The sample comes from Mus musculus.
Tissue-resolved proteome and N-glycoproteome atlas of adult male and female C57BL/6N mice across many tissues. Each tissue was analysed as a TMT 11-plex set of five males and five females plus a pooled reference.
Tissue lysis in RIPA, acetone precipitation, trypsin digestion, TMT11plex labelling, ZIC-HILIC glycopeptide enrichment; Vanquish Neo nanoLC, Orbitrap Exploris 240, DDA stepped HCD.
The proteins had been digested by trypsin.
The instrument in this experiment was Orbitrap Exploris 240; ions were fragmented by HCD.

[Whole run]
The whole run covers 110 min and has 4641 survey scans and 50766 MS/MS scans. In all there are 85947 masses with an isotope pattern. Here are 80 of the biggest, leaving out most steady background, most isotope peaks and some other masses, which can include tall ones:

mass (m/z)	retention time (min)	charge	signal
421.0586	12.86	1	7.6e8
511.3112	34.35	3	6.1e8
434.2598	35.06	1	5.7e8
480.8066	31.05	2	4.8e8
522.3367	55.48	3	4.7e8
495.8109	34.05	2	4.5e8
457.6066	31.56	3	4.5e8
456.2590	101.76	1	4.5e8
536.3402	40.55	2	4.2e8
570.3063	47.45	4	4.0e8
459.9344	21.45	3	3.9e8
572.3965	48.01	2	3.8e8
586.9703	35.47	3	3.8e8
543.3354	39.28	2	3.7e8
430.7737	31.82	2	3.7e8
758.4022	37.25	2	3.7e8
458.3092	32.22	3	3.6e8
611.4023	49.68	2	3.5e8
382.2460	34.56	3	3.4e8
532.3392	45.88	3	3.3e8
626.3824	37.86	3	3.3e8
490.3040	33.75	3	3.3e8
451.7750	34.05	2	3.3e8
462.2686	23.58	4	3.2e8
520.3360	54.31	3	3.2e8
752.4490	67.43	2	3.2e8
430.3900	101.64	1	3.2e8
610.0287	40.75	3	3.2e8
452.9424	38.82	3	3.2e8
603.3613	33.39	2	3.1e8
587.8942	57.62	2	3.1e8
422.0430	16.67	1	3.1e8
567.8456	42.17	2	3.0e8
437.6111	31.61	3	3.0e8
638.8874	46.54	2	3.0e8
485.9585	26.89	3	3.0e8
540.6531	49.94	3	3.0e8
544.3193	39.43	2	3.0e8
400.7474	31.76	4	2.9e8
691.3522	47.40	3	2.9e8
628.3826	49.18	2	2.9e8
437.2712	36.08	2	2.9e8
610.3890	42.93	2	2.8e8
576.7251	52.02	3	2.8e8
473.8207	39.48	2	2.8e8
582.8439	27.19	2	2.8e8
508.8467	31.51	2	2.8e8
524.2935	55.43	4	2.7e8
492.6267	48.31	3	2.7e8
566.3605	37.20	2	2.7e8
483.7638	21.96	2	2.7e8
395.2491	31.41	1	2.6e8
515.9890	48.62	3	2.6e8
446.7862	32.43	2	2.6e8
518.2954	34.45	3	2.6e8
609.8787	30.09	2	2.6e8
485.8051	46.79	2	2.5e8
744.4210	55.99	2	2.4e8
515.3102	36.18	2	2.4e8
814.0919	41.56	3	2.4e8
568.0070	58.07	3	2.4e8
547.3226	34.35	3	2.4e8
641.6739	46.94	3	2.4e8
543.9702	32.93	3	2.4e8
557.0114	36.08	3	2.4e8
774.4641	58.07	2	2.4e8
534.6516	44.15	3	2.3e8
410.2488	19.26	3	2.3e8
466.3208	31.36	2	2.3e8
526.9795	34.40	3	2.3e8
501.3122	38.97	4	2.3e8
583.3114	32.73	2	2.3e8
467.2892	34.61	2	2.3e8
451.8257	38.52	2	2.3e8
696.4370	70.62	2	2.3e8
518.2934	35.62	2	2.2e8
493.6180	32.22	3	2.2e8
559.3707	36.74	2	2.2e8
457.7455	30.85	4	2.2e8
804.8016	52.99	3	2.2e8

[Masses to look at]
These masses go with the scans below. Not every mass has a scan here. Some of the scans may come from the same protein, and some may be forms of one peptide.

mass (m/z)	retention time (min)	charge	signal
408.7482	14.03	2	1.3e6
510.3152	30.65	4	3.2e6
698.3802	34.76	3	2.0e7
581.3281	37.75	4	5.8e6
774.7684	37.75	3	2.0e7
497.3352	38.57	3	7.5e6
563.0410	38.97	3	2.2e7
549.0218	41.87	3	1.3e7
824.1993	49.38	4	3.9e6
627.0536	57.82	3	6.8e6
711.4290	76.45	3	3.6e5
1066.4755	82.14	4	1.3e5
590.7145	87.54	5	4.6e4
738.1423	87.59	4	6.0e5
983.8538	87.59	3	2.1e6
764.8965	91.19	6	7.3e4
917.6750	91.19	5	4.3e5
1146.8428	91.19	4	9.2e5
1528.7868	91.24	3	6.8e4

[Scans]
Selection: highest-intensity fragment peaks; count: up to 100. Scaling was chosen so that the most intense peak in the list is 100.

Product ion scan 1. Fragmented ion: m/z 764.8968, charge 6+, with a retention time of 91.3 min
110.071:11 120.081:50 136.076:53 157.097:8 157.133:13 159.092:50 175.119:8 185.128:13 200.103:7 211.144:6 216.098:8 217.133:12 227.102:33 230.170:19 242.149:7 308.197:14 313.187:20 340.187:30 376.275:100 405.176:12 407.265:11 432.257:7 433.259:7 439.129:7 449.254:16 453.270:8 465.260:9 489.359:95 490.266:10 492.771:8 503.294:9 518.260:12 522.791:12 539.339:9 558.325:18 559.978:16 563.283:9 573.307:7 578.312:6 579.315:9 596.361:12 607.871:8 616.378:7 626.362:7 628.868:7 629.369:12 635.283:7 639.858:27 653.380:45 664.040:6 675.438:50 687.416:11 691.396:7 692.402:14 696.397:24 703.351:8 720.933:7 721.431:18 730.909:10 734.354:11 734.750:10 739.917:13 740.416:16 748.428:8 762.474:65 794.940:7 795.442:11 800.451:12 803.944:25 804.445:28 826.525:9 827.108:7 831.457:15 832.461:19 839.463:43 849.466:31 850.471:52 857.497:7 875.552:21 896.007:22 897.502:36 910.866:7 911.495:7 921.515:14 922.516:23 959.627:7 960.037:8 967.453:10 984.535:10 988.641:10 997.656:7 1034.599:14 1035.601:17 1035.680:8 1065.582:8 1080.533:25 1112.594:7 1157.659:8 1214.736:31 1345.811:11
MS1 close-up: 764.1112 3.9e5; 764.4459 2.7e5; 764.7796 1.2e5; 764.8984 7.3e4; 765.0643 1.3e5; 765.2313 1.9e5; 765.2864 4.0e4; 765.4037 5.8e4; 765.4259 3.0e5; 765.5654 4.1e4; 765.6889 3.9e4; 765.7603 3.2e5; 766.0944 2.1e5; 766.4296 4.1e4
Annotation:
376.275	y1 +K(tmt)
539.339	y2 +Y
596.361	y3 +G
653.380	y4 +G
800.451	y5 +F
897.502	y6 +P
449.254	y6^2
984.535	y7 +S
492.771	y7^2
1112.594	y8 +Q
573.307	b3 +(tmt)-DLD
558.325	b6^2 +K(tmt)AN
639.858	b7^2 +Y
696.397	b8^2 +L
739.917	b9^2 +S
803.944	b10^2 +Q
839.463	b11^2 +A
896.007	b12^2 +L
960.037	b13^2 +Q
730.909	b9-H2O^2
794.940	b10-H2O^2
1065.582	b16-H2O^2
313.187	internal QAL
439.129	internal C(cam)YD
120.081	immonium F
136.076	immonium Y
159.092	immonium W
230.170	whole tag
740.416	b9^2+i
795.442	b10-H2O^2+i
804.445	b10^2+i
Call: (tmt)-DLDK(tmt)ANYLSQALQAGTVWINC(cam)YDVFGAQSPFGGYK(tmt) [99%]
Source protein: Aldehyde dehydrogenase, mitochondrial (Aldh2, P47738)

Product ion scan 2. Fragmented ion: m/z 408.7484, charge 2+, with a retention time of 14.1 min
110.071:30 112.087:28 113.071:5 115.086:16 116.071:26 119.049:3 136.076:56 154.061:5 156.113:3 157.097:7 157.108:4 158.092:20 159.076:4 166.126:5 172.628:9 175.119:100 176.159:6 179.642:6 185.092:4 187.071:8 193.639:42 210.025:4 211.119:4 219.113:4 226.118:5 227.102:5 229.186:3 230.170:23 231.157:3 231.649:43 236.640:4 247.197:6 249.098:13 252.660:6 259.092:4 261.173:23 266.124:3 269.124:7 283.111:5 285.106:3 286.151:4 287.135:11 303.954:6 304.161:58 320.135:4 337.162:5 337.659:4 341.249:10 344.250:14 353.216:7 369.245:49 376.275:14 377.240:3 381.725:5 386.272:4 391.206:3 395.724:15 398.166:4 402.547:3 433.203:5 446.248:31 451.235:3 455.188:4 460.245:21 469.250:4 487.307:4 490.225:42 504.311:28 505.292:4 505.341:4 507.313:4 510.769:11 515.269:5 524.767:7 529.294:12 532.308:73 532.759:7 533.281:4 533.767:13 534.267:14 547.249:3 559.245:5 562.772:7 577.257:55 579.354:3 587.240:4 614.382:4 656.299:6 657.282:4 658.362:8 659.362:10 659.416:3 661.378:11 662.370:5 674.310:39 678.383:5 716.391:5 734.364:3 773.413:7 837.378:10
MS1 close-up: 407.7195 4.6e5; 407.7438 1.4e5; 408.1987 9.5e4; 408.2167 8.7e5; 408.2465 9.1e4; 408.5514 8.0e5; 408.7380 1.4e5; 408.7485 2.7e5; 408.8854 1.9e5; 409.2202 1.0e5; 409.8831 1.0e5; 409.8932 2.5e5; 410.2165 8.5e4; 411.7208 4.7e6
Annotation: no ion series assigned
Call: no peptide assigned
Some peaks fit a peptide that may have been co-isolated: (tmt)-RYPSGEER [z=3] - y1 175.119, y2 304.161, y3 433.203, y4 490.225, y5 577.257, y6 674.310, y7 837.378

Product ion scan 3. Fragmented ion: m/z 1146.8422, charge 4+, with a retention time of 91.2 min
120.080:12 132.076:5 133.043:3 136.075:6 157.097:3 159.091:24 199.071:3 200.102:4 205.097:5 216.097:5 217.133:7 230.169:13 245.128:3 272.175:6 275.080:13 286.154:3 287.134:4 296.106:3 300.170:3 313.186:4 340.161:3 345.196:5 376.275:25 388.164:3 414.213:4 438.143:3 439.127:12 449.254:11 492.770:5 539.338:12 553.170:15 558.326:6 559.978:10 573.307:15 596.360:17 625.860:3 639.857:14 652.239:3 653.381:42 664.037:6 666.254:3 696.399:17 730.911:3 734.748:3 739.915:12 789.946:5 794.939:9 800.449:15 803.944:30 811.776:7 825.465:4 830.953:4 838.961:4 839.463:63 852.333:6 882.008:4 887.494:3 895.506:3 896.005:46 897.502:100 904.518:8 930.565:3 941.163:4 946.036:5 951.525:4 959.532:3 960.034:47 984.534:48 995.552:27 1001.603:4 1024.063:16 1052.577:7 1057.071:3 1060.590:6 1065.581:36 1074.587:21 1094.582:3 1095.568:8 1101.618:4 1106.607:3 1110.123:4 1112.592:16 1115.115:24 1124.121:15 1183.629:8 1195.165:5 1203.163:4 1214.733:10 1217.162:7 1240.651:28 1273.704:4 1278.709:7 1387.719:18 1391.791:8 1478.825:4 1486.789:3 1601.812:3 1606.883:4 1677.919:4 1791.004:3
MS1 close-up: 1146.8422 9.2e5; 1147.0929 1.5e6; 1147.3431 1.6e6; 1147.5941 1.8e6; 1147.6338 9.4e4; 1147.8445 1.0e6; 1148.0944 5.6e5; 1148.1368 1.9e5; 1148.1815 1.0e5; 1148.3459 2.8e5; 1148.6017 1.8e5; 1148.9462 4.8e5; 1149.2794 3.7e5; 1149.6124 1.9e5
The same neutral mass as scan 1, in a different charge state and at about the same time. The peaks in common include that scan's y3, y4, y5, y6, y6^2, y7, y7^2 and y8.
Annotation:
376.275	y1 +K(tmt)
539.338	y2 +Y
596.360	y3 +G
653.381	y4 +G
800.449	y5 +F
897.502	y6 +P
449.254	y6^2
984.534	y7 +S
492.770	y7^2
1112.592	y8 +Q
1183.629	y9 +A
1240.651	y10 +G
1387.719	y11 +F
1486.789	y12 +V
1601.812	y13 +D
345.196	b1 +(tmt)-D
573.307	b3 +LD
930.565	b4 +K(tmt)
1001.603	b5 +A
558.326	b6^2 +N
1278.709	b7 +Y
639.857	b7^2
1391.791	b8 +L
696.399	b8^2
1478.825	b9 +S
739.915	b9^2
1606.883	b10 +Q
803.944	b10^2
1677.919	b11 +A
839.463	b11^2
1791.004	b12 +L
896.005	b12^2
960.034	b13^2 +Q
995.552	b14^2 +A
1024.063	b15^2 +G
1074.587	b16^2 +T
1124.121	b17^2 +V
1217.162	b18^2 +W
1273.704	b19^2 +I
1094.582	y8-H2O
1095.568	y8-NH3
730.911	b9-H2O^2
794.939	b10-H2O^2
830.953	b11-NH3^2
887.494	b12-NH3^2
951.525	b13-NH3^2
1065.581	b16-H2O^2
1115.115	b17-H2O^2
200.102	internal QA
205.097	internal FG
216.097	internal SQ
217.133	internal PF-CO
245.128	internal PF
272.175	internal WI-CO
275.080	internal NC(cam)
286.154	internal VW
287.134	internal SQA
300.170	internal WI
313.186	internal QAL
388.164	internal INC(cam)
414.213	internal WIN
438.143	internal NC(cam)Y
439.127	internal C(cam)YD
553.170	internal NC(cam)YD
120.080	immonium F
133.043	immonium C(cam)
136.075	immonium Y
159.091	immonium W
230.169	whole tag
Call: (tmt)-DLDK(tmt)ANYLSQALQAGTVWINC(cam)YDVFGAQSPFGGYK(tmt) [99%]
Source protein: Aldehyde dehydrogenase, mitochondrial (Aldh2, P47738)

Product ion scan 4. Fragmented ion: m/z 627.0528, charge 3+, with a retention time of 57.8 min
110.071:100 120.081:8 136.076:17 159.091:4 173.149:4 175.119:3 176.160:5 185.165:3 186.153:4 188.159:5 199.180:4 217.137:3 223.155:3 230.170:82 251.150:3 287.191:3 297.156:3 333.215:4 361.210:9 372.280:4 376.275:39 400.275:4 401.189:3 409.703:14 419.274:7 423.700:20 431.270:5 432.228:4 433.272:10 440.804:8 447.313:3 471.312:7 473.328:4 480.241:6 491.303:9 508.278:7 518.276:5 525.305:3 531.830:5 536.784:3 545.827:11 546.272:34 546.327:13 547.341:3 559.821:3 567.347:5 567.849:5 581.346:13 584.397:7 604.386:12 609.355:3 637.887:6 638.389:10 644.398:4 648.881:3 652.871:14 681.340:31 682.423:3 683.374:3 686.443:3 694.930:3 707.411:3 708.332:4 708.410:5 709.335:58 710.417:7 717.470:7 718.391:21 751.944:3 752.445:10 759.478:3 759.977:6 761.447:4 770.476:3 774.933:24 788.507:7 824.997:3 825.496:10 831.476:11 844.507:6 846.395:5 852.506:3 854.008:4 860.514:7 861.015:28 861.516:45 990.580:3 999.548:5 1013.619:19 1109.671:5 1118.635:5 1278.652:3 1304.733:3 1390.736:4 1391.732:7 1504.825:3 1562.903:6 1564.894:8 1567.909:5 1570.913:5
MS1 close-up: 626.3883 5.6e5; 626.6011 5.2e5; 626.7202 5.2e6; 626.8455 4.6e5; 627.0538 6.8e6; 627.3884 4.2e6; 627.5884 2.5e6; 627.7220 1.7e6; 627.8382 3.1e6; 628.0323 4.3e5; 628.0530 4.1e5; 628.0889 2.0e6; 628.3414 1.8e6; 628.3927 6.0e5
Annotation:
376.275	y1 +K(tmt)
491.303	y2 +D
604.386	y3 +L
717.470	y4 +L
788.507	y5 +A
1013.619	y7 +PQ
759.478	y9^2 +FK(tmt)
361.210	b1 +(tmt)-M
508.278	b2 +F
433.272	b3^2 +K(tmt)
545.827	b5^2 +PQ
581.346	b6^2 +A
637.887	b7^2 +L
751.944	b9^2 +LD
333.215	a1
120.081	immonium F
230.170	whole tag
546.327	b5^2+i
638.389	b7^2+i
752.445	b9^2+i
759.977	y9^2+i
Call: (tmt)-MFK(tmt)PQALLDK(tmt) isolated at M+1 [85%]
Source protein: Fermitin family homolog 2 (Fermt2, Q8CIB5)
Probable second peptide in the scan: (tmt)-DSNYHLLMSVQESLERK(tmt) [z=4] - b2 432.228, b3 546.272, b4 709.335, b5 846.395, y6 990.580, y7 1118.635, y9 1304.733

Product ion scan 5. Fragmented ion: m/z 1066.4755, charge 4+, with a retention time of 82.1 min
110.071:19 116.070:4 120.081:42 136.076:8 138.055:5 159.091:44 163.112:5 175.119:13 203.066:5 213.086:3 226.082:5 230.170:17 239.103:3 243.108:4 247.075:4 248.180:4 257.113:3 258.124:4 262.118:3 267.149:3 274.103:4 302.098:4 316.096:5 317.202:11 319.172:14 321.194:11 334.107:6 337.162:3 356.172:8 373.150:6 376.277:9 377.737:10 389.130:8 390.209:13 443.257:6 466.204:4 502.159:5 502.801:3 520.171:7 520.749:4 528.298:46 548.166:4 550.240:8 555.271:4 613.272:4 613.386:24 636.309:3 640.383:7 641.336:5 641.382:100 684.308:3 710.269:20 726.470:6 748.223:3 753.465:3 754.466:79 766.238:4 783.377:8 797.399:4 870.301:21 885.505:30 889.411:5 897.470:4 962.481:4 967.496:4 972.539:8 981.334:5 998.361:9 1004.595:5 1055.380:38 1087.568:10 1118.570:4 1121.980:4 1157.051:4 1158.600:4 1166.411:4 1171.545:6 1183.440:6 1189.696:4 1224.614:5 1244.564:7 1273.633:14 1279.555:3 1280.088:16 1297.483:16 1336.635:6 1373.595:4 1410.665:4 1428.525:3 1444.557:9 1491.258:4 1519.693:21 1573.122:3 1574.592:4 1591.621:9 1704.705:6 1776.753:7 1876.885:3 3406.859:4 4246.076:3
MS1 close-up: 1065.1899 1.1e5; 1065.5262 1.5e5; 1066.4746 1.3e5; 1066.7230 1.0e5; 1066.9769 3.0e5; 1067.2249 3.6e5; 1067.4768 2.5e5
Annotation:
175.119	y1 +R
319.172	y3 +GS
390.209	y4 +A
550.240	y5 +C(cam)
710.269	y6 +C(cam)
870.301	y7 +C(cam)
998.361	y8 +Q
1055.380	y9 +G
1183.440	y10 +Q
1297.483	y11 +N
1444.557	y12 +F
1591.621	y13 +F
1704.705	y14 +L
1279.555	y22^2
317.202	b1 +(tmt)-S
528.298	b3 +PN
641.382	b4 +I
754.466	b5 +I
885.505	b6 +M
972.539	b7 +S
1087.568	b8 +D
1158.600	b9 +A
1273.633	b10 +D
1519.693	b12 +MD
1280.088	b21^2
1336.635	b22^2 +L
981.334	y8-NH3
1166.411	y10-NH3
1574.592	y13-NH3
613.386	a4
726.470	a5
203.066	internal SD
243.108	internal NQ
247.075	internal DM
258.124	internal WA
262.118	internal FN
274.103	internal SDA
302.098	internal DAD
316.096	internal MSD-H2O
334.107	internal MSD
337.162	internal QAH
356.172	internal AHF
373.150	internal DWA
389.130	internal SDAD
466.204	internal EQAH
110.071	immonium H
120.081	immonium F
159.091	immonium W
230.170	whole tag
Call: (tmt)-SPNIIMSDADMDWAVEQAHFALFFNQGQC(cam)C(cam)C(cam)AGSR [99%]
Source protein: Aldehyde dehydrogenase, mitochondrial (Aldh2, P47738)

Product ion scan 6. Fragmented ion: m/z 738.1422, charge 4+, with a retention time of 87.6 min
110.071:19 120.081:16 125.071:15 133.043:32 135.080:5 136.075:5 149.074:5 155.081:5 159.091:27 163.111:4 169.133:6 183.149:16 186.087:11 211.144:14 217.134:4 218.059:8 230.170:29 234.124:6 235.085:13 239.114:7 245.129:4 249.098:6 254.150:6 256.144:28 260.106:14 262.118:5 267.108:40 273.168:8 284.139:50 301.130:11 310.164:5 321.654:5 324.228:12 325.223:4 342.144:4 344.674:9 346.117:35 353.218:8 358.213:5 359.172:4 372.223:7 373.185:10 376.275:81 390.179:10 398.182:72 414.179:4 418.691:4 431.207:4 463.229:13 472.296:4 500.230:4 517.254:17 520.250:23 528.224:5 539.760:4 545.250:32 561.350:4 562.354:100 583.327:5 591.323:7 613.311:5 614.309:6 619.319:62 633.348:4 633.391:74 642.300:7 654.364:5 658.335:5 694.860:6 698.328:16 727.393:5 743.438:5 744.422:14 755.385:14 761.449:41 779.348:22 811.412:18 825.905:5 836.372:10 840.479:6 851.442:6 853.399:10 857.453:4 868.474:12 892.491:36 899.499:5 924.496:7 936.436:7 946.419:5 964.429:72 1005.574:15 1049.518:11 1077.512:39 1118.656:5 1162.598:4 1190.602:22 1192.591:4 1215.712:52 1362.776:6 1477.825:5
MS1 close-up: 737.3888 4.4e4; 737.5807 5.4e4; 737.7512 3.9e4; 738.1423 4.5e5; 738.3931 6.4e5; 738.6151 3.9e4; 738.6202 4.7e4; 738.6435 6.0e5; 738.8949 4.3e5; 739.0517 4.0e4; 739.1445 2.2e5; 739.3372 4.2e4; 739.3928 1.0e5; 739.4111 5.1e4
Annotation:
376.275	y1 +K(tmt)
562.354	y2 +W
633.391	y3 +A
761.449	y4 +Q
892.491	y5 +M
1005.574	y6 +L
1118.656	y7 +L
1215.712	y8 +P
1362.776	y9 +F
267.108	b2 +HE
463.229	b4 +PV
520.250	b5 +G
619.319	b6 +V
310.164	b6^2
779.348	b7 +C(cam)
390.179	b7^2
836.372	b8 +G
418.691	b8^2
964.429	b9 +Q
1077.512	b10 +I
1190.602	b11 +I
273.168	y2-NH3^2
743.438	y4-H2O
744.422	y4-NH3
249.098	b2-H2O
946.419	b9-H2O
239.114	a2
591.323	a6
936.436	a9
1049.518	a10
1162.598	a11
183.149	internal IP-CO
186.087	internal GQ
211.144	internal IP
217.134	internal FP-CO
218.059	internal C(cam)G
234.124	internal NF-CO
245.129	internal FP
254.150	internal PVG
256.144	internal PW-CO
260.106	internal VC(cam)
262.118	internal NF
284.139	internal PW
301.130	internal WN
324.228	internal IIP
346.117	internal C(cam)GQ
353.218	internal PVGV
358.213	internal FPL
359.172	internal NFP
398.182	internal PWN
545.250	internal PWNF
583.327	internal PLLMQ
642.300	internal PWNFP
654.364	internal PLLMQA
755.385	internal PWNFPL
110.071	immonium H
120.081	immonium F
133.043	immonium C(cam)
159.091	immonium W
230.170	whole tag
Call: HEPVGVC(cam)GQIIPWNFPLLMQAWK(tmt) [99%]
Source protein: Aldehyde dehydrogenase, mitochondrial (Aldh2, P47738)

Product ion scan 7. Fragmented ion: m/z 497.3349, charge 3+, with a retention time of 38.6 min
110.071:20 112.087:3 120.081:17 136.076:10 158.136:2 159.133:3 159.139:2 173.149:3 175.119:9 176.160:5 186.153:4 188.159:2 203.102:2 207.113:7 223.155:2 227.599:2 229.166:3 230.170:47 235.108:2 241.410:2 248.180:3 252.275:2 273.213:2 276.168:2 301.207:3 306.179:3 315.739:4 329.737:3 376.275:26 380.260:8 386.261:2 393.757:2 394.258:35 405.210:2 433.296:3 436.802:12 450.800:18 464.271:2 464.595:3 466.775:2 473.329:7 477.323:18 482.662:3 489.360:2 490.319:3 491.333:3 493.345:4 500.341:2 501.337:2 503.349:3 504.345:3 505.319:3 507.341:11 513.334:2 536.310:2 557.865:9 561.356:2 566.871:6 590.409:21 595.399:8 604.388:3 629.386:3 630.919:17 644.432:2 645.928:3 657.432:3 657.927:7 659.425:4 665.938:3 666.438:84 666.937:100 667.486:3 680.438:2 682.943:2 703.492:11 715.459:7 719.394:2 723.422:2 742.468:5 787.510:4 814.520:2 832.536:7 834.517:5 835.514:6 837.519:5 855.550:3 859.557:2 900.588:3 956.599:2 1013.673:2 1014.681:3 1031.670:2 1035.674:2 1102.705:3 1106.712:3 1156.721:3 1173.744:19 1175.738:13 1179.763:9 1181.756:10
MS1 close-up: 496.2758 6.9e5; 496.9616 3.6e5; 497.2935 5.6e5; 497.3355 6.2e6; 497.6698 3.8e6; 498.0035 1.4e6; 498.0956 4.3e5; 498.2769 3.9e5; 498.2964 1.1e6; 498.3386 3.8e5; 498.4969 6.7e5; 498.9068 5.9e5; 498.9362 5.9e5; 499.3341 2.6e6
Annotation:
376.275	y1 +K(tmt)
477.323	y2 +T
590.409	y3 +L
703.492	y4 +I
832.536	y5 +E
595.399	y6^2 +K(tmt)
301.207	b1 +(tmt)-A
329.737	b2^2 +K(tmt)
787.510	b3 +E
394.258	b3^2
900.588	b4 +I
450.800	b4^2
1013.673	b5 +L
507.341	b5^2
557.865	b6^2 +T
814.520	y5-H2O
273.213	a1
491.333	prec-H2O^3
230.170	whole tag
1014.681	b5+i
Call: (tmt)-AK(tmt)EILTK(tmt) [95%]
Source protein: Serine/threonine-protein phosphatase 2A catalytic subunit alpha isoform (Ppp2ca, P63330) (or a close relative)

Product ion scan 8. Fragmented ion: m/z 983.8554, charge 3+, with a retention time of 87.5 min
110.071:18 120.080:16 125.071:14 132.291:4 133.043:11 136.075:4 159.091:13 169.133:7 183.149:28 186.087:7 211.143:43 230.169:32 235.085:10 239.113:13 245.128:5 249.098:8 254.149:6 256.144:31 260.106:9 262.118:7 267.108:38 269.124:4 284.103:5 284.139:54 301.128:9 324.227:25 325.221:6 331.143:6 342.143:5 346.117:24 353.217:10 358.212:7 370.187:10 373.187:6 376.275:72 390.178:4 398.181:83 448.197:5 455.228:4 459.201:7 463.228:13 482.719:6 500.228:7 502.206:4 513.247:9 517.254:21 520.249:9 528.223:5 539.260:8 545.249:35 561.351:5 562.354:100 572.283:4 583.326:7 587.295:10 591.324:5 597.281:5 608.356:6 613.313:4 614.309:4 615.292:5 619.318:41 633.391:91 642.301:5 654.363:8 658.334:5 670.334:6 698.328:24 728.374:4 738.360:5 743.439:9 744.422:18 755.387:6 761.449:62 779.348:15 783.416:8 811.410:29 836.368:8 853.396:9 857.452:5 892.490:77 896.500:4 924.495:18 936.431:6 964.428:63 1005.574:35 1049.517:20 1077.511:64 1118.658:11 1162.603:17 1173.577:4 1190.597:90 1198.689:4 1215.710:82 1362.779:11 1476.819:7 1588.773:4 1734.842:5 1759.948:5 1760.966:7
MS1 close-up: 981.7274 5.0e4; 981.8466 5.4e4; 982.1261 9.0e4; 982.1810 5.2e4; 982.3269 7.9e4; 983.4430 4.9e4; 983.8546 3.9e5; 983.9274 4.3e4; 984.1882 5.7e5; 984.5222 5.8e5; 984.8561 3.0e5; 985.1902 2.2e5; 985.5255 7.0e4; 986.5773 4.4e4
The same neutral mass as scan 6, in a different charge state and at about the same time. Shared peaks include that scan's y2, y3, y4, y5, y6, y7, y8 and y9.
Annotation:
376.275	y1 +K(tmt)
562.354	y2 +W
633.391	y3 +A
761.449	y4 +Q
892.490	y5 +M
1005.574	y6 +L
1118.658	y7 +L
1215.710	y8 +P
608.356	y8^2
1362.779	y9 +F
1476.819	y10 +N
1759.948	y12 +PW
267.108	b2 +HE
463.228	b4 +PV
520.249	b5 +G
619.318	b6 +V
779.348	b7 +C(cam)
390.178	b7^2
836.368	b8 +G
964.428	b9 +Q
482.719	b9^2
1077.511	b10 +I
539.260	b10^2
1190.597	b11 +I
1734.842	b15
743.439	y4-H2O
744.422	y4-NH3
1198.689	y8-NH3
249.098	b2-H2O
1173.577	b11-NH3
239.113	a2
591.324	a6
936.431	a9
1049.517	a10
1162.603	a11
183.149	internal IP-CO
186.087	internal GQ
211.143	internal IP
245.128	internal FP
254.149	internal PVG
256.144	internal PW-CO
260.106	internal VC(cam)
262.118	internal NF
284.139	internal PW
301.128	internal WN
324.227	internal IIP
331.143	internal MQA
346.117	internal C(cam)GQ
353.217	internal PVGV
358.212	internal FPL
373.187	internal LMQ
398.181	internal PWN
448.197	internal WNF
459.201	internal C(cam)GQI
513.247	internal PVGVC(cam)
545.249	internal PWNF
583.326	internal PLLMQ
642.301	internal PWNFP
654.363	internal PLLMQA
755.387	internal PWNFPL
110.071	immonium H
120.080	immonium F
133.043	immonium C(cam)
159.091	immonium W
230.169	whole tag
1760.966	y12+i
Call: HEPVGVC(cam)GQIIPWNFPLLMQAWK(tmt) [99%]
Source protein: Aldehyde dehydrogenase, mitochondrial (Aldh2, P47738)

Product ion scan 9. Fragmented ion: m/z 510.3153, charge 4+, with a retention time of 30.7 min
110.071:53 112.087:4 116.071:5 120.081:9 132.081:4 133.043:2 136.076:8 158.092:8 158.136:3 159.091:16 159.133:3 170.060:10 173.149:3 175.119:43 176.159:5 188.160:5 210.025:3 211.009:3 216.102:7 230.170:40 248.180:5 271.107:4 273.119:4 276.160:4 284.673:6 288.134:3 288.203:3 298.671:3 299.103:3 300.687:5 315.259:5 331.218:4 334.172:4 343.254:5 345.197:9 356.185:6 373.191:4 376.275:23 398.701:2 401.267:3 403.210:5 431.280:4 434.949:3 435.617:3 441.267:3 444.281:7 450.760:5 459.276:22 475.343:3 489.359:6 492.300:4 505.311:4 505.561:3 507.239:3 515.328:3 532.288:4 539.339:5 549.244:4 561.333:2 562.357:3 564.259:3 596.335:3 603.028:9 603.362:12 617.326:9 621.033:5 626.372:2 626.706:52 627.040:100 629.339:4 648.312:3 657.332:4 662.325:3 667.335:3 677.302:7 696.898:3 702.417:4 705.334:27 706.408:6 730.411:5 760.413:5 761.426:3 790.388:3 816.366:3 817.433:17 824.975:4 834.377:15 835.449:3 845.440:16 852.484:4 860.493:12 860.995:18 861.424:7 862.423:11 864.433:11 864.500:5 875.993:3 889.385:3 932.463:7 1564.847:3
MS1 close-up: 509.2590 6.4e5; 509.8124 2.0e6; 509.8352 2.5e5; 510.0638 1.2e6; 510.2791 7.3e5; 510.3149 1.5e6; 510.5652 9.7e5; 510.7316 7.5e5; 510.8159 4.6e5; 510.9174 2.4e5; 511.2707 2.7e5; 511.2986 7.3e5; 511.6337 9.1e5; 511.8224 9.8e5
Annotation: no ion series assigned
Call: no confident match

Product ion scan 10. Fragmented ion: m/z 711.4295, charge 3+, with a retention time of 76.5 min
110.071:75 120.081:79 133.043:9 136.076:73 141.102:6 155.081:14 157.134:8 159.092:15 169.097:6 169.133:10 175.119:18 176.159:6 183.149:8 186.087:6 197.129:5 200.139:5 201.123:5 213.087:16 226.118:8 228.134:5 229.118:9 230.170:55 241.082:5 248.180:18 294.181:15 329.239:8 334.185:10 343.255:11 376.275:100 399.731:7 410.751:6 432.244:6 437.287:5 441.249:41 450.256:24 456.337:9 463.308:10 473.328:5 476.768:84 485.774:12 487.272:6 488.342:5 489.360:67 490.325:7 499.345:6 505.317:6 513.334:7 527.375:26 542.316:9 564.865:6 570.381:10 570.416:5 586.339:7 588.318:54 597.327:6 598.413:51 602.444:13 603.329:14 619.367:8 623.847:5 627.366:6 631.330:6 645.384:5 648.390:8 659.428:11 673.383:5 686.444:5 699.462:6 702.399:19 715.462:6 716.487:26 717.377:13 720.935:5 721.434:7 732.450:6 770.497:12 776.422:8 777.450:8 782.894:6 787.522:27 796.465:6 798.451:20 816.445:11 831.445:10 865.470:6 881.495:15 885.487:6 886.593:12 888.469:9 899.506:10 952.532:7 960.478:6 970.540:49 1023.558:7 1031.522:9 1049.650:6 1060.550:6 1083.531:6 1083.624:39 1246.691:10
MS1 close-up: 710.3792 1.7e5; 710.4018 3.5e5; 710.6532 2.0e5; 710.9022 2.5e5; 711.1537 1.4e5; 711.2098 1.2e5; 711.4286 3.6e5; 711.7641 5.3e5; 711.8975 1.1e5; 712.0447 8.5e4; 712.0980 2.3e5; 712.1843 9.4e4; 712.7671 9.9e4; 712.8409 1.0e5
Annotation:
376.275	y1 +K(tmt)
489.360	y2 +I
602.444	y3 +L
716.487	y4 +N
787.522	y5 +A
886.593	y6 +V
1049.650	y7 +Y
487.272	b2 +(tmt)-EQ
588.318	b3 +T
798.451	b5 +PL
899.506	b6 +T
970.540	b7 +A
1083.624	b8 +L
1246.691	b9 +Y
699.462	y4-NH3
770.497	y5-NH3
881.495	b6-H2O
952.532	b7-H2O
136.076	immonium Y
230.170	whole tag
Call: (tmt)-EQTPLTALYVANLIK(tmt) [99%]
Source protein: Aldehyde dehydrogenase, mitochondrial (Aldh2, P47738)

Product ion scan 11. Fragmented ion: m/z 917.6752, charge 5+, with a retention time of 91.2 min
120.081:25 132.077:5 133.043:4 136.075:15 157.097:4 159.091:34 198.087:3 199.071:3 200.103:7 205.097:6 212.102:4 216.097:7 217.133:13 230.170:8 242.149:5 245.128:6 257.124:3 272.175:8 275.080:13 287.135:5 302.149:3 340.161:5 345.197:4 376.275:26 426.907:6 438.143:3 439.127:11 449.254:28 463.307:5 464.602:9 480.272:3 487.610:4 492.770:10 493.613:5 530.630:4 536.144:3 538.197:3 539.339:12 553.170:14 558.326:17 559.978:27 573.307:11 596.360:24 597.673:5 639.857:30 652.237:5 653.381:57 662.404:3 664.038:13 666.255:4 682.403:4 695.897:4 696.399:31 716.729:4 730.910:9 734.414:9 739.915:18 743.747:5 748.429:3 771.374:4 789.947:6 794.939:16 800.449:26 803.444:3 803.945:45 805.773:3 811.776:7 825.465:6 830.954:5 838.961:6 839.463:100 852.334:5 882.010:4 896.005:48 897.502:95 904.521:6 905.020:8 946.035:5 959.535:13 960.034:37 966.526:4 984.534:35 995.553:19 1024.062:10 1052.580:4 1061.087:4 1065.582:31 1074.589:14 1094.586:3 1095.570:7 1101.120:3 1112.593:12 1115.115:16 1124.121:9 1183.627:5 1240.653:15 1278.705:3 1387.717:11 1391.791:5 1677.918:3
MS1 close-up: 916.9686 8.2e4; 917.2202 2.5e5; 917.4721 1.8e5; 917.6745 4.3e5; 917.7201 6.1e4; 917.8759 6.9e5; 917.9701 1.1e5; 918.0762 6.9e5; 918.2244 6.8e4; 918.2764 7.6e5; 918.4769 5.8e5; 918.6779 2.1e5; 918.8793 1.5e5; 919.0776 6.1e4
Same neutral mass as scan 3, at another charge and at about the same time. The peaks in common include that scan's y6, y6^2, y7, y7^2, y8, y9, y10 and y11.
Annotation:
376.275	y1 +K(tmt)
539.339	y2 +Y
596.360	y3 +G
653.381	y4 +G
800.449	y5 +F
897.502	y6 +P
449.254	y6^2
984.534	y7 +S
492.770	y7^2
1112.593	y8 +Q
1183.627	y9 +A
1240.653	y10 +G
1387.717	y11 +F
345.197	b1 +(tmt)-D
573.307	b3 +LD
558.326	b6^2 +K(tmt)AN
1278.705	b7 +Y
639.857	b7^2
1391.791	b8 +L
696.399	b8^2
739.915	b9^2 +S
803.945	b10^2 +Q
1677.918	b11 +A
839.463	b11^2
896.005	b12^2 +L
960.034	b13^2 +Q
995.553	b14^2 +A
1024.062	b15^2 +G
1074.589	b16^2 +T
1124.121	b17^2 +V
966.526	y7-H2O
1094.586	y8-H2O
1095.570	y8-NH3
730.910	b9-H2O^2
794.939	b10-H2O^2
830.954	b11-NH3^2
1065.582	b16-H2O^2
1115.115	b17-H2O^2
198.087	internal SQ-H2O
200.103	internal QA
205.097	internal FG
216.097	internal SQ
217.133	internal PF-CO
242.149	internal LQ
245.128	internal PF
257.124	internal QAG
275.080	internal NC(cam)
287.135	internal SQA
302.149	internal PFG
438.143	internal NC(cam)Y
439.127	internal C(cam)YD
538.197	internal C(cam)YDV
553.170	internal NC(cam)YD
120.081	immonium F
133.043	immonium C(cam)
136.075	immonium Y
159.091	immonium W
230.170	whole tag
Call: (tmt)-DLDK(tmt)ANYLSQALQAGTVWINC(cam)YDVFGAQSPFGGYK(tmt) [99%]
Source protein: Aldehyde dehydrogenase, mitochondrial (Aldh2, P47738)

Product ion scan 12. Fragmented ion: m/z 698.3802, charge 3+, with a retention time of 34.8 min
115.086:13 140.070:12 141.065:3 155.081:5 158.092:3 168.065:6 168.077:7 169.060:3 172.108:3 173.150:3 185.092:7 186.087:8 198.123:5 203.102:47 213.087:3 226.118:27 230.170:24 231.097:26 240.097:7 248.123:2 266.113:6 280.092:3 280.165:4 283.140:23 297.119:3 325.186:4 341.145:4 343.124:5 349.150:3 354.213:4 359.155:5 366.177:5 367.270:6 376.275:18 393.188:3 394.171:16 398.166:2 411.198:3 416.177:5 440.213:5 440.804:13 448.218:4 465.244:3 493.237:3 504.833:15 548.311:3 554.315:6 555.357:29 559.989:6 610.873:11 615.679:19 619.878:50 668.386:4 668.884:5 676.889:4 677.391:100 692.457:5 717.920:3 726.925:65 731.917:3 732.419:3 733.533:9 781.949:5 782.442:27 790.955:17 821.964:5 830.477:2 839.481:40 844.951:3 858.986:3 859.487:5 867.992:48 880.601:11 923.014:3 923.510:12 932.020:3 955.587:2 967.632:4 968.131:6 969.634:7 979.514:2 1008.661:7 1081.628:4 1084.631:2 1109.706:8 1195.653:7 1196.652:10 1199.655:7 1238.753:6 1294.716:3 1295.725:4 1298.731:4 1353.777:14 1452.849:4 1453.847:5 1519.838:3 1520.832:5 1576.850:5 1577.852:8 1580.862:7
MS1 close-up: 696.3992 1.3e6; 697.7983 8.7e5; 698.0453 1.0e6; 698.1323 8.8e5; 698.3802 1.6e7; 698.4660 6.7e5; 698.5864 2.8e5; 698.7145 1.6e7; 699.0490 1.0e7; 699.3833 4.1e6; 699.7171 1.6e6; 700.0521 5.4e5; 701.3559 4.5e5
Annotation:
376.275	y1 +K(tmt)
733.533	y2 +K(tmt)
367.270	y2^2
880.601	y3 +F
440.804	y3^2
1008.661	y4 +Q
504.833	y4^2
1109.706	y5 +T
555.357	y5^2
1238.753	y6 +E
619.878	y6^2
1353.777	y7 +D
677.391	y7^2
1452.849	y8 +V
726.925	y8^2
790.955	y9^2 +Q
839.481	y10^2 +P
867.992	y11^2 +G
932.020	y12^2 +Q
231.097	b2 +TE
359.155	b3 +Q
416.177	b4 +G
610.873	y6-H2O^2
668.386	y7-H2O^2
668.884	y7-NH3^2
717.920	y8-H2O^2
781.949	y9-H2O^2
782.442	y9-NH3^2
830.477	y10-H2O^2
858.986	y11-H2O^2
859.487	y11-NH3^2
923.014	y12-H2O^2
923.510	y12-NH3^2
213.087	b2-H2O
341.145	b3-H2O
398.166	b4-H2O
203.102	a2
155.081	internal GP
158.092	internal QG-CO
186.087	internal QG
198.123	internal PQ-CO
226.118	internal PQ
283.140	internal QGP
325.186	internal PQV
411.198	internal QGPQ
440.213	internal PQVD
230.170	whole tag
1453.847	y8+i
Call: TEQGPQVDETQFK(tmt)K(tmt) [99%]
Source protein: Aldehyde dehydrogenase, mitochondrial (Aldh2, P47738)

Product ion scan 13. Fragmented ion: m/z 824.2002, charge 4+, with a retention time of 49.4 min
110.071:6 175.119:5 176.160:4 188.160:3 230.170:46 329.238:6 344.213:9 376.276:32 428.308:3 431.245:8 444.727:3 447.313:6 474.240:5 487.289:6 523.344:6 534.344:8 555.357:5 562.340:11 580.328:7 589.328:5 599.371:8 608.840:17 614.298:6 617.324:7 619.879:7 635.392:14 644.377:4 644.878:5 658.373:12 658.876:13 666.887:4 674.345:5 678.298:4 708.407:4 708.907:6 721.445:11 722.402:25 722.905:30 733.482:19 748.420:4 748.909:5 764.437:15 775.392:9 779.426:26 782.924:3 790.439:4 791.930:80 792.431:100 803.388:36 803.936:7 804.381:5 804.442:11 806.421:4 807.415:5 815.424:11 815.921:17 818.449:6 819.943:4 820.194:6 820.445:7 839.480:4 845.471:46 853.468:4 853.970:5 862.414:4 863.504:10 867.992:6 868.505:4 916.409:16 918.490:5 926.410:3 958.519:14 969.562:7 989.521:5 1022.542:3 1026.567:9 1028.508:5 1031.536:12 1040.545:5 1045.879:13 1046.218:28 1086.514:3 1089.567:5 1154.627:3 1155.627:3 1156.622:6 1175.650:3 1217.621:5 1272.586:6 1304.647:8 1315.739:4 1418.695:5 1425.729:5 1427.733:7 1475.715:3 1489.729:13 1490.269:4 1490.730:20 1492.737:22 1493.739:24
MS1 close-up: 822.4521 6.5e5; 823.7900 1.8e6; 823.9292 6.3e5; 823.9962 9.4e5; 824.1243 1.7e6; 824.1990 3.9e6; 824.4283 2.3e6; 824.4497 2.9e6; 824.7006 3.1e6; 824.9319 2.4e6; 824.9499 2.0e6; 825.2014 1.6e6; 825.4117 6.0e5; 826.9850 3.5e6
Relative to scan 12, this peptide measures about 1200.65 Da heavier. Shared peaks include that scan's y1, y5^2, y6^2, y10^2 and y11^2.
Annotation:
376.276	y1 +K(tmt)
555.357	y5^2
619.879	y6^2 +E
839.480	y10^2
867.992	y11^2 +G
779.426	y16^3
329.238	b1 +(tmt)-V
428.308	b2 +V
599.371	b4 +GN
958.519	b7 +PFD
1028.508	b17^2
819.943	prec-NH3^4
230.170	whole tag
820.194	prec-NH3^4+i
820.445	prec-NH3^4+2i
Call: (tmt)-VVGNPFDSRTEQGPQVDETQFK(tmt)K(tmt) [90%]
Source protein: Aldehyde dehydrogenase, mitochondrial (Aldh2, P47738)

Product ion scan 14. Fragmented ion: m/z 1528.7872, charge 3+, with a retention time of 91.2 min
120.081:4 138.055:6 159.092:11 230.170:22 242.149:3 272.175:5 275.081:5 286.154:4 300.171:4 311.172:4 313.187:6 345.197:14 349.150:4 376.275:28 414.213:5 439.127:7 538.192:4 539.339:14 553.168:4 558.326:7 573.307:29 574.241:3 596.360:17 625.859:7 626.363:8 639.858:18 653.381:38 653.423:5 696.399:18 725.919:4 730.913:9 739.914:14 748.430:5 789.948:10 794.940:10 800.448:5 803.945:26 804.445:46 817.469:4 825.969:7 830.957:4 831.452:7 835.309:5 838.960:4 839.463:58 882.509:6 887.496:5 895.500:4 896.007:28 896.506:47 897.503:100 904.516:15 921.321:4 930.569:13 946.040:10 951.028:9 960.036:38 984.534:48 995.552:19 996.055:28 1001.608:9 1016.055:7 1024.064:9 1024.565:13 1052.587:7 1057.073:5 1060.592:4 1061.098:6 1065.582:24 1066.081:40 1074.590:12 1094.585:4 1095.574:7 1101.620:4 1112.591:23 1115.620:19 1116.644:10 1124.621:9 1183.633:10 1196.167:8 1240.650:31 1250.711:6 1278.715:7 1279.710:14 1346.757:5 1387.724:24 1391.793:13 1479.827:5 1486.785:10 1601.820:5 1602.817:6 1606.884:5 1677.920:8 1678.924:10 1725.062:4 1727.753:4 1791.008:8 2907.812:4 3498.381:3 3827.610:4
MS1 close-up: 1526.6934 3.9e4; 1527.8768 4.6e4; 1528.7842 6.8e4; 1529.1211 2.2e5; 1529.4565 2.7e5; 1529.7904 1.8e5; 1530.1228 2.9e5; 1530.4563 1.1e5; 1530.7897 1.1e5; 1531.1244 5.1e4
The same neutral mass as scan 3, at another charge and at about the same time. The peaks in common include that scan's y6, y7, y8, y9, y10, y11, y12 and y13.
Annotation:
376.275	y1 +K(tmt)
539.339	y2 +Y
596.360	y3 +G
653.381	y4 +G
800.448	y5 +F
897.503	y6 +P
984.534	y7 +S
1112.591	y8 +Q
1183.633	y9 +A
1240.650	y10 +G
1387.724	y11 +F
1486.785	y12 +V
1601.820	y13 +D
345.197	b1 +(tmt)-D
573.307	b3 +LD
930.569	b4 +K(tmt)
1001.608	b5 +A
558.326	b6^2 +N
1278.715	b7 +Y
639.858	b7^2
1391.793	b8 +L
696.399	b8^2
739.914	b9^2 +S
1606.884	b10 +Q
803.945	b10^2
1677.920	b11 +A
839.463	b11^2
1791.008	b12 +L
896.007	b12^2
960.036	b13^2 +Q
995.552	b14^2 +A
1024.064	b15^2 +G
1074.590	b16^2 +T
1094.585	y8-H2O
1095.574	y8-NH3
730.913	b9-H2O^2
794.940	b10-H2O^2
830.957	b11-NH3^2
887.496	b12-NH3^2
951.028	b13-H2O^2
1065.582	b16-H2O^2
1066.081	b16-NH3^2
1250.711	a7
242.149	internal LQ
272.175	internal WI-CO
275.081	internal NC(cam)
286.154	internal VW
300.171	internal WI
313.187	internal QAL
349.150	internal ANY
414.213	internal WIN
439.127	internal C(cam)YD
538.192	internal C(cam)YDV
553.168	internal NC(cam)YD
574.241	internal WINC(cam)
120.081	immonium F
159.092	immonium W
230.170	whole tag
804.445	b10^2+i
831.452	b11-NH3^2+i
896.506	b12^2+i
996.055	b14^2+i
1024.565	b15^2+i
1602.817	y13+i
1678.924	b11+i
Call: (tmt)-DLDK(tmt)ANYLSQALQAGTVWINC(cam)YDVFGAQSPFGGYK(tmt) [99%]
Source protein: Aldehyde dehydrogenase, mitochondrial (Aldh2, P47738)

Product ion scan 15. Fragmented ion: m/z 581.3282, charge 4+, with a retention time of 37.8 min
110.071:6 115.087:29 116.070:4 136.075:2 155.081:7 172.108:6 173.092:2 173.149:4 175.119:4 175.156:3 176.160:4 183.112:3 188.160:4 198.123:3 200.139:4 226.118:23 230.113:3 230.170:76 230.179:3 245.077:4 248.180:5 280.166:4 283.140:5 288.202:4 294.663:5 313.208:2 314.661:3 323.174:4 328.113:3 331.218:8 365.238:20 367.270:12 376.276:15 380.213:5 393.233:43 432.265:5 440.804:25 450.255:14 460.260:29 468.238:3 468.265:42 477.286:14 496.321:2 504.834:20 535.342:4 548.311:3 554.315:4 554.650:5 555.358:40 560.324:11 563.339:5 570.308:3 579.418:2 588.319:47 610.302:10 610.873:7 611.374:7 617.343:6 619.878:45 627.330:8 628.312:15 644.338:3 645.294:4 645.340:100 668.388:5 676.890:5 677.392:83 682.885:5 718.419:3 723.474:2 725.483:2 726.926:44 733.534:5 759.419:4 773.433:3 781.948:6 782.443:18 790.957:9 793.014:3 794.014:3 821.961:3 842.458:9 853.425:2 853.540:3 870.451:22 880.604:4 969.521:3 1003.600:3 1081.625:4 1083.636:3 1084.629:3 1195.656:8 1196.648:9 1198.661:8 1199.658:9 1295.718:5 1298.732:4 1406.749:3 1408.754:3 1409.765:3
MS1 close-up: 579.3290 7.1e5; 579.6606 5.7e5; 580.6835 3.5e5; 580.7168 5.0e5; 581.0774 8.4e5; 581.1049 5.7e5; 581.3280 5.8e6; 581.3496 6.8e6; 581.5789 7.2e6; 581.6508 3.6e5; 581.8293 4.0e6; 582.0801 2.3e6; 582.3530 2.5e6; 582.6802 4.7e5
Against scan 12, this peptide measures about 229.16 Da heavier. The peaks in common include that scan's y3, y3^2, y4^2, y5^2, y6^2, y7^2, y8^2 and y9^2. Moved by the same mass: that scan's b2 to 460.260, b3 to 588.319, b4 to 645.340.
Annotation:
376.276	y1 +K(tmt)
733.534	y2 +K(tmt)
367.270	y2^2
880.604	y3 +F
440.804	y3^2
504.834	y4^2 +Q
555.358	y5^2 +T
619.878	y6^2 +E
677.392	y7^2 +D
726.926	y8^2 +V
790.957	y9^2 +Q
331.218	b1 +(tmt)-T
460.260	b2 +E
588.319	b3 +Q
645.340	b4 +G
870.451	b6 +PQ
969.521	b7 +V
496.321	y4-NH3^2
610.873	y6-H2O^2
668.388	y7-H2O^2
718.419	y8-NH3^2
781.948	y9-H2O^2
782.443	y9-NH3^2
570.308	b3-H2O
627.330	b4-H2O
628.312	b4-NH3
853.425	b6-NH3
432.265	a2
560.324	a3
617.343	a4
842.458	a6
155.081	internal GP
198.123	internal PQ-CO
226.118	internal PQ
230.113	internal TQ
245.077	internal DE
283.140	internal QGP
230.170	whole tag
611.374	y6-H2O^2+i
Call: (tmt)-TEQGPQVDETQFK(tmt)K(tmt) [99%]
Source protein: Aldehyde dehydrogenase, mitochondrial (Aldh2, P47738)

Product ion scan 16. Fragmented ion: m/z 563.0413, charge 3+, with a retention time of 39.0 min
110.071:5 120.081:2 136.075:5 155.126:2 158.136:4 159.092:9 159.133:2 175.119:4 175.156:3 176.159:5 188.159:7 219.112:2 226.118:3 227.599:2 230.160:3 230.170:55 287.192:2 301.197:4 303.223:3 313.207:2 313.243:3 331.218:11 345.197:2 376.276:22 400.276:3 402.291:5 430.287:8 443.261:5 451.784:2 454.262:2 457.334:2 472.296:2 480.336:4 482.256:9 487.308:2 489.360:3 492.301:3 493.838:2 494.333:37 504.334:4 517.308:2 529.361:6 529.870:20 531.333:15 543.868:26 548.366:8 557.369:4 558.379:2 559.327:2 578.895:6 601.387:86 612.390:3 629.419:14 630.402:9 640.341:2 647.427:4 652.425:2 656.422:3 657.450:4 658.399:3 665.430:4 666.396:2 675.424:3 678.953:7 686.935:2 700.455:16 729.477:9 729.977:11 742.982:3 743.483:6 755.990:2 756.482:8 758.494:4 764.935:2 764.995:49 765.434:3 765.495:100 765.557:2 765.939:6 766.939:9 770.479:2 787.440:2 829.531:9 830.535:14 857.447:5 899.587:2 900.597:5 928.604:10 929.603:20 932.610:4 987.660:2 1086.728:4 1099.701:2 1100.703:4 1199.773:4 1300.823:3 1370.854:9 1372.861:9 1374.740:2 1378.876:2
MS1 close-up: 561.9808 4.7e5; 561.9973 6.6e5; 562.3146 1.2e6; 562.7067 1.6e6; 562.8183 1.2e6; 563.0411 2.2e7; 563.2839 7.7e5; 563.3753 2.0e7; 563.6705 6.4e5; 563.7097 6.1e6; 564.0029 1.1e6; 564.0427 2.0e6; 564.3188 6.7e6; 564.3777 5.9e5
Annotation:
376.276	y1 +K(tmt)
504.334	y2 +Q
601.387	y3 +P
301.197	y3^2
700.455	y4 +V
529.361	y5^2 +K(tmt)
578.895	y6^2 +V
629.419	y7^2 +T
678.953	y8^2 +V
331.218	b1 +(tmt)-T
430.287	b2 +V
531.333	b3 +T
630.402	b4 +V
987.660	b5 +K(tmt)
494.333	b5^2
1086.728	b6 +V
543.868	b6^2
656.422	b8^2 +PQ
487.308	y2-NH3
612.390	b4-H2O
303.223	a1
402.291	a2
557.369	prec-NH3^3
558.379	internal TVK(tmt)
657.450	internal VTVK(tmt)
230.170	whole tag
Call: (tmt)-TVTVK(tmt)VPQK(tmt) [99%]
Source protein: Aldehyde dehydrogenase, mitochondrial (Aldh2, P47738)

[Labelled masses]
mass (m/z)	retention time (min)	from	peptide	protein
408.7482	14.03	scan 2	unknown	-
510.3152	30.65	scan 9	unknown	-
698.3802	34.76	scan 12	TEQGPQVDETQFK(tmt)K(tmt)	Aldh2
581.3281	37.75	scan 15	(tmt)-TEQGPQVDETQFK(tmt)K(tmt)	Aldh2
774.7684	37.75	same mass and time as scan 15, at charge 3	(tmt)-TEQGPQVDETQFK(tmt)K(tmt)	Aldh2
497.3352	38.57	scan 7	(tmt)-AK(tmt)EILTK(tmt)	Ppp2ca (or a close relative)
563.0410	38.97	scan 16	(tmt)-TVTVK(tmt)VPQK(tmt)	Aldh2
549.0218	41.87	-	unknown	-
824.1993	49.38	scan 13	(tmt)-VVGNPFDSRTEQGPQVDETQFK(tmt)K(tmt)	Aldh2
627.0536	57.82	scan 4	(tmt)-MFK(tmt)PQALLDK(tmt) isolated at M+1	Fermt2
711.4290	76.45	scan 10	(tmt)-EQTPLTALYVANLIK(tmt)	Aldh2
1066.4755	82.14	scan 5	(tmt)-SPNIIMSDADMDWAVEQAHFALFFNQGQC(cam)C(cam)C(cam)AGSR	Aldh2
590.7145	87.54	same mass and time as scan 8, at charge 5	HEPVGVC(cam)GQIIPWNFPLLMQAWK(tmt)	Aldh2
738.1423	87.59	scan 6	HEPVGVC(cam)GQIIPWNFPLLMQAWK(tmt)	Aldh2
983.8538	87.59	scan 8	HEPVGVC(cam)GQIIPWNFPLLMQAWK(tmt)	Aldh2
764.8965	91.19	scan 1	(tmt)-DLDK(tmt)ANYLSQALQAGTVWINC(cam)YDVFGAQSPFGGYK(tmt)	Aldh2
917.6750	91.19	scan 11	(tmt)-DLDK(tmt)ANYLSQALQAGTVWINC(cam)YDVFGAQSPFGGYK(tmt)	Aldh2
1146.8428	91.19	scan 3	(tmt)-DLDK(tmt)ANYLSQALQAGTVWINC(cam)YDVFGAQSPFGGYK(tmt)	Aldh2
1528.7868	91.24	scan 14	(tmt)-DLDK(tmt)ANYLSQALQAGTVWINC(cam)YDVFGAQSPFGGYK(tmt)	Aldh2

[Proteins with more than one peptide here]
- Scans 1, 3, 5, 6, 8, 10, 11, 12, 13, 14, 15 and 16: 7 peptides of Aldehyde dehydrogenase, mitochondrial (Aldh2, P47738). These scans cover residues 175-197, 214-228, 292-326, 349-371, 454-488 and 509-517 of its 519 residues.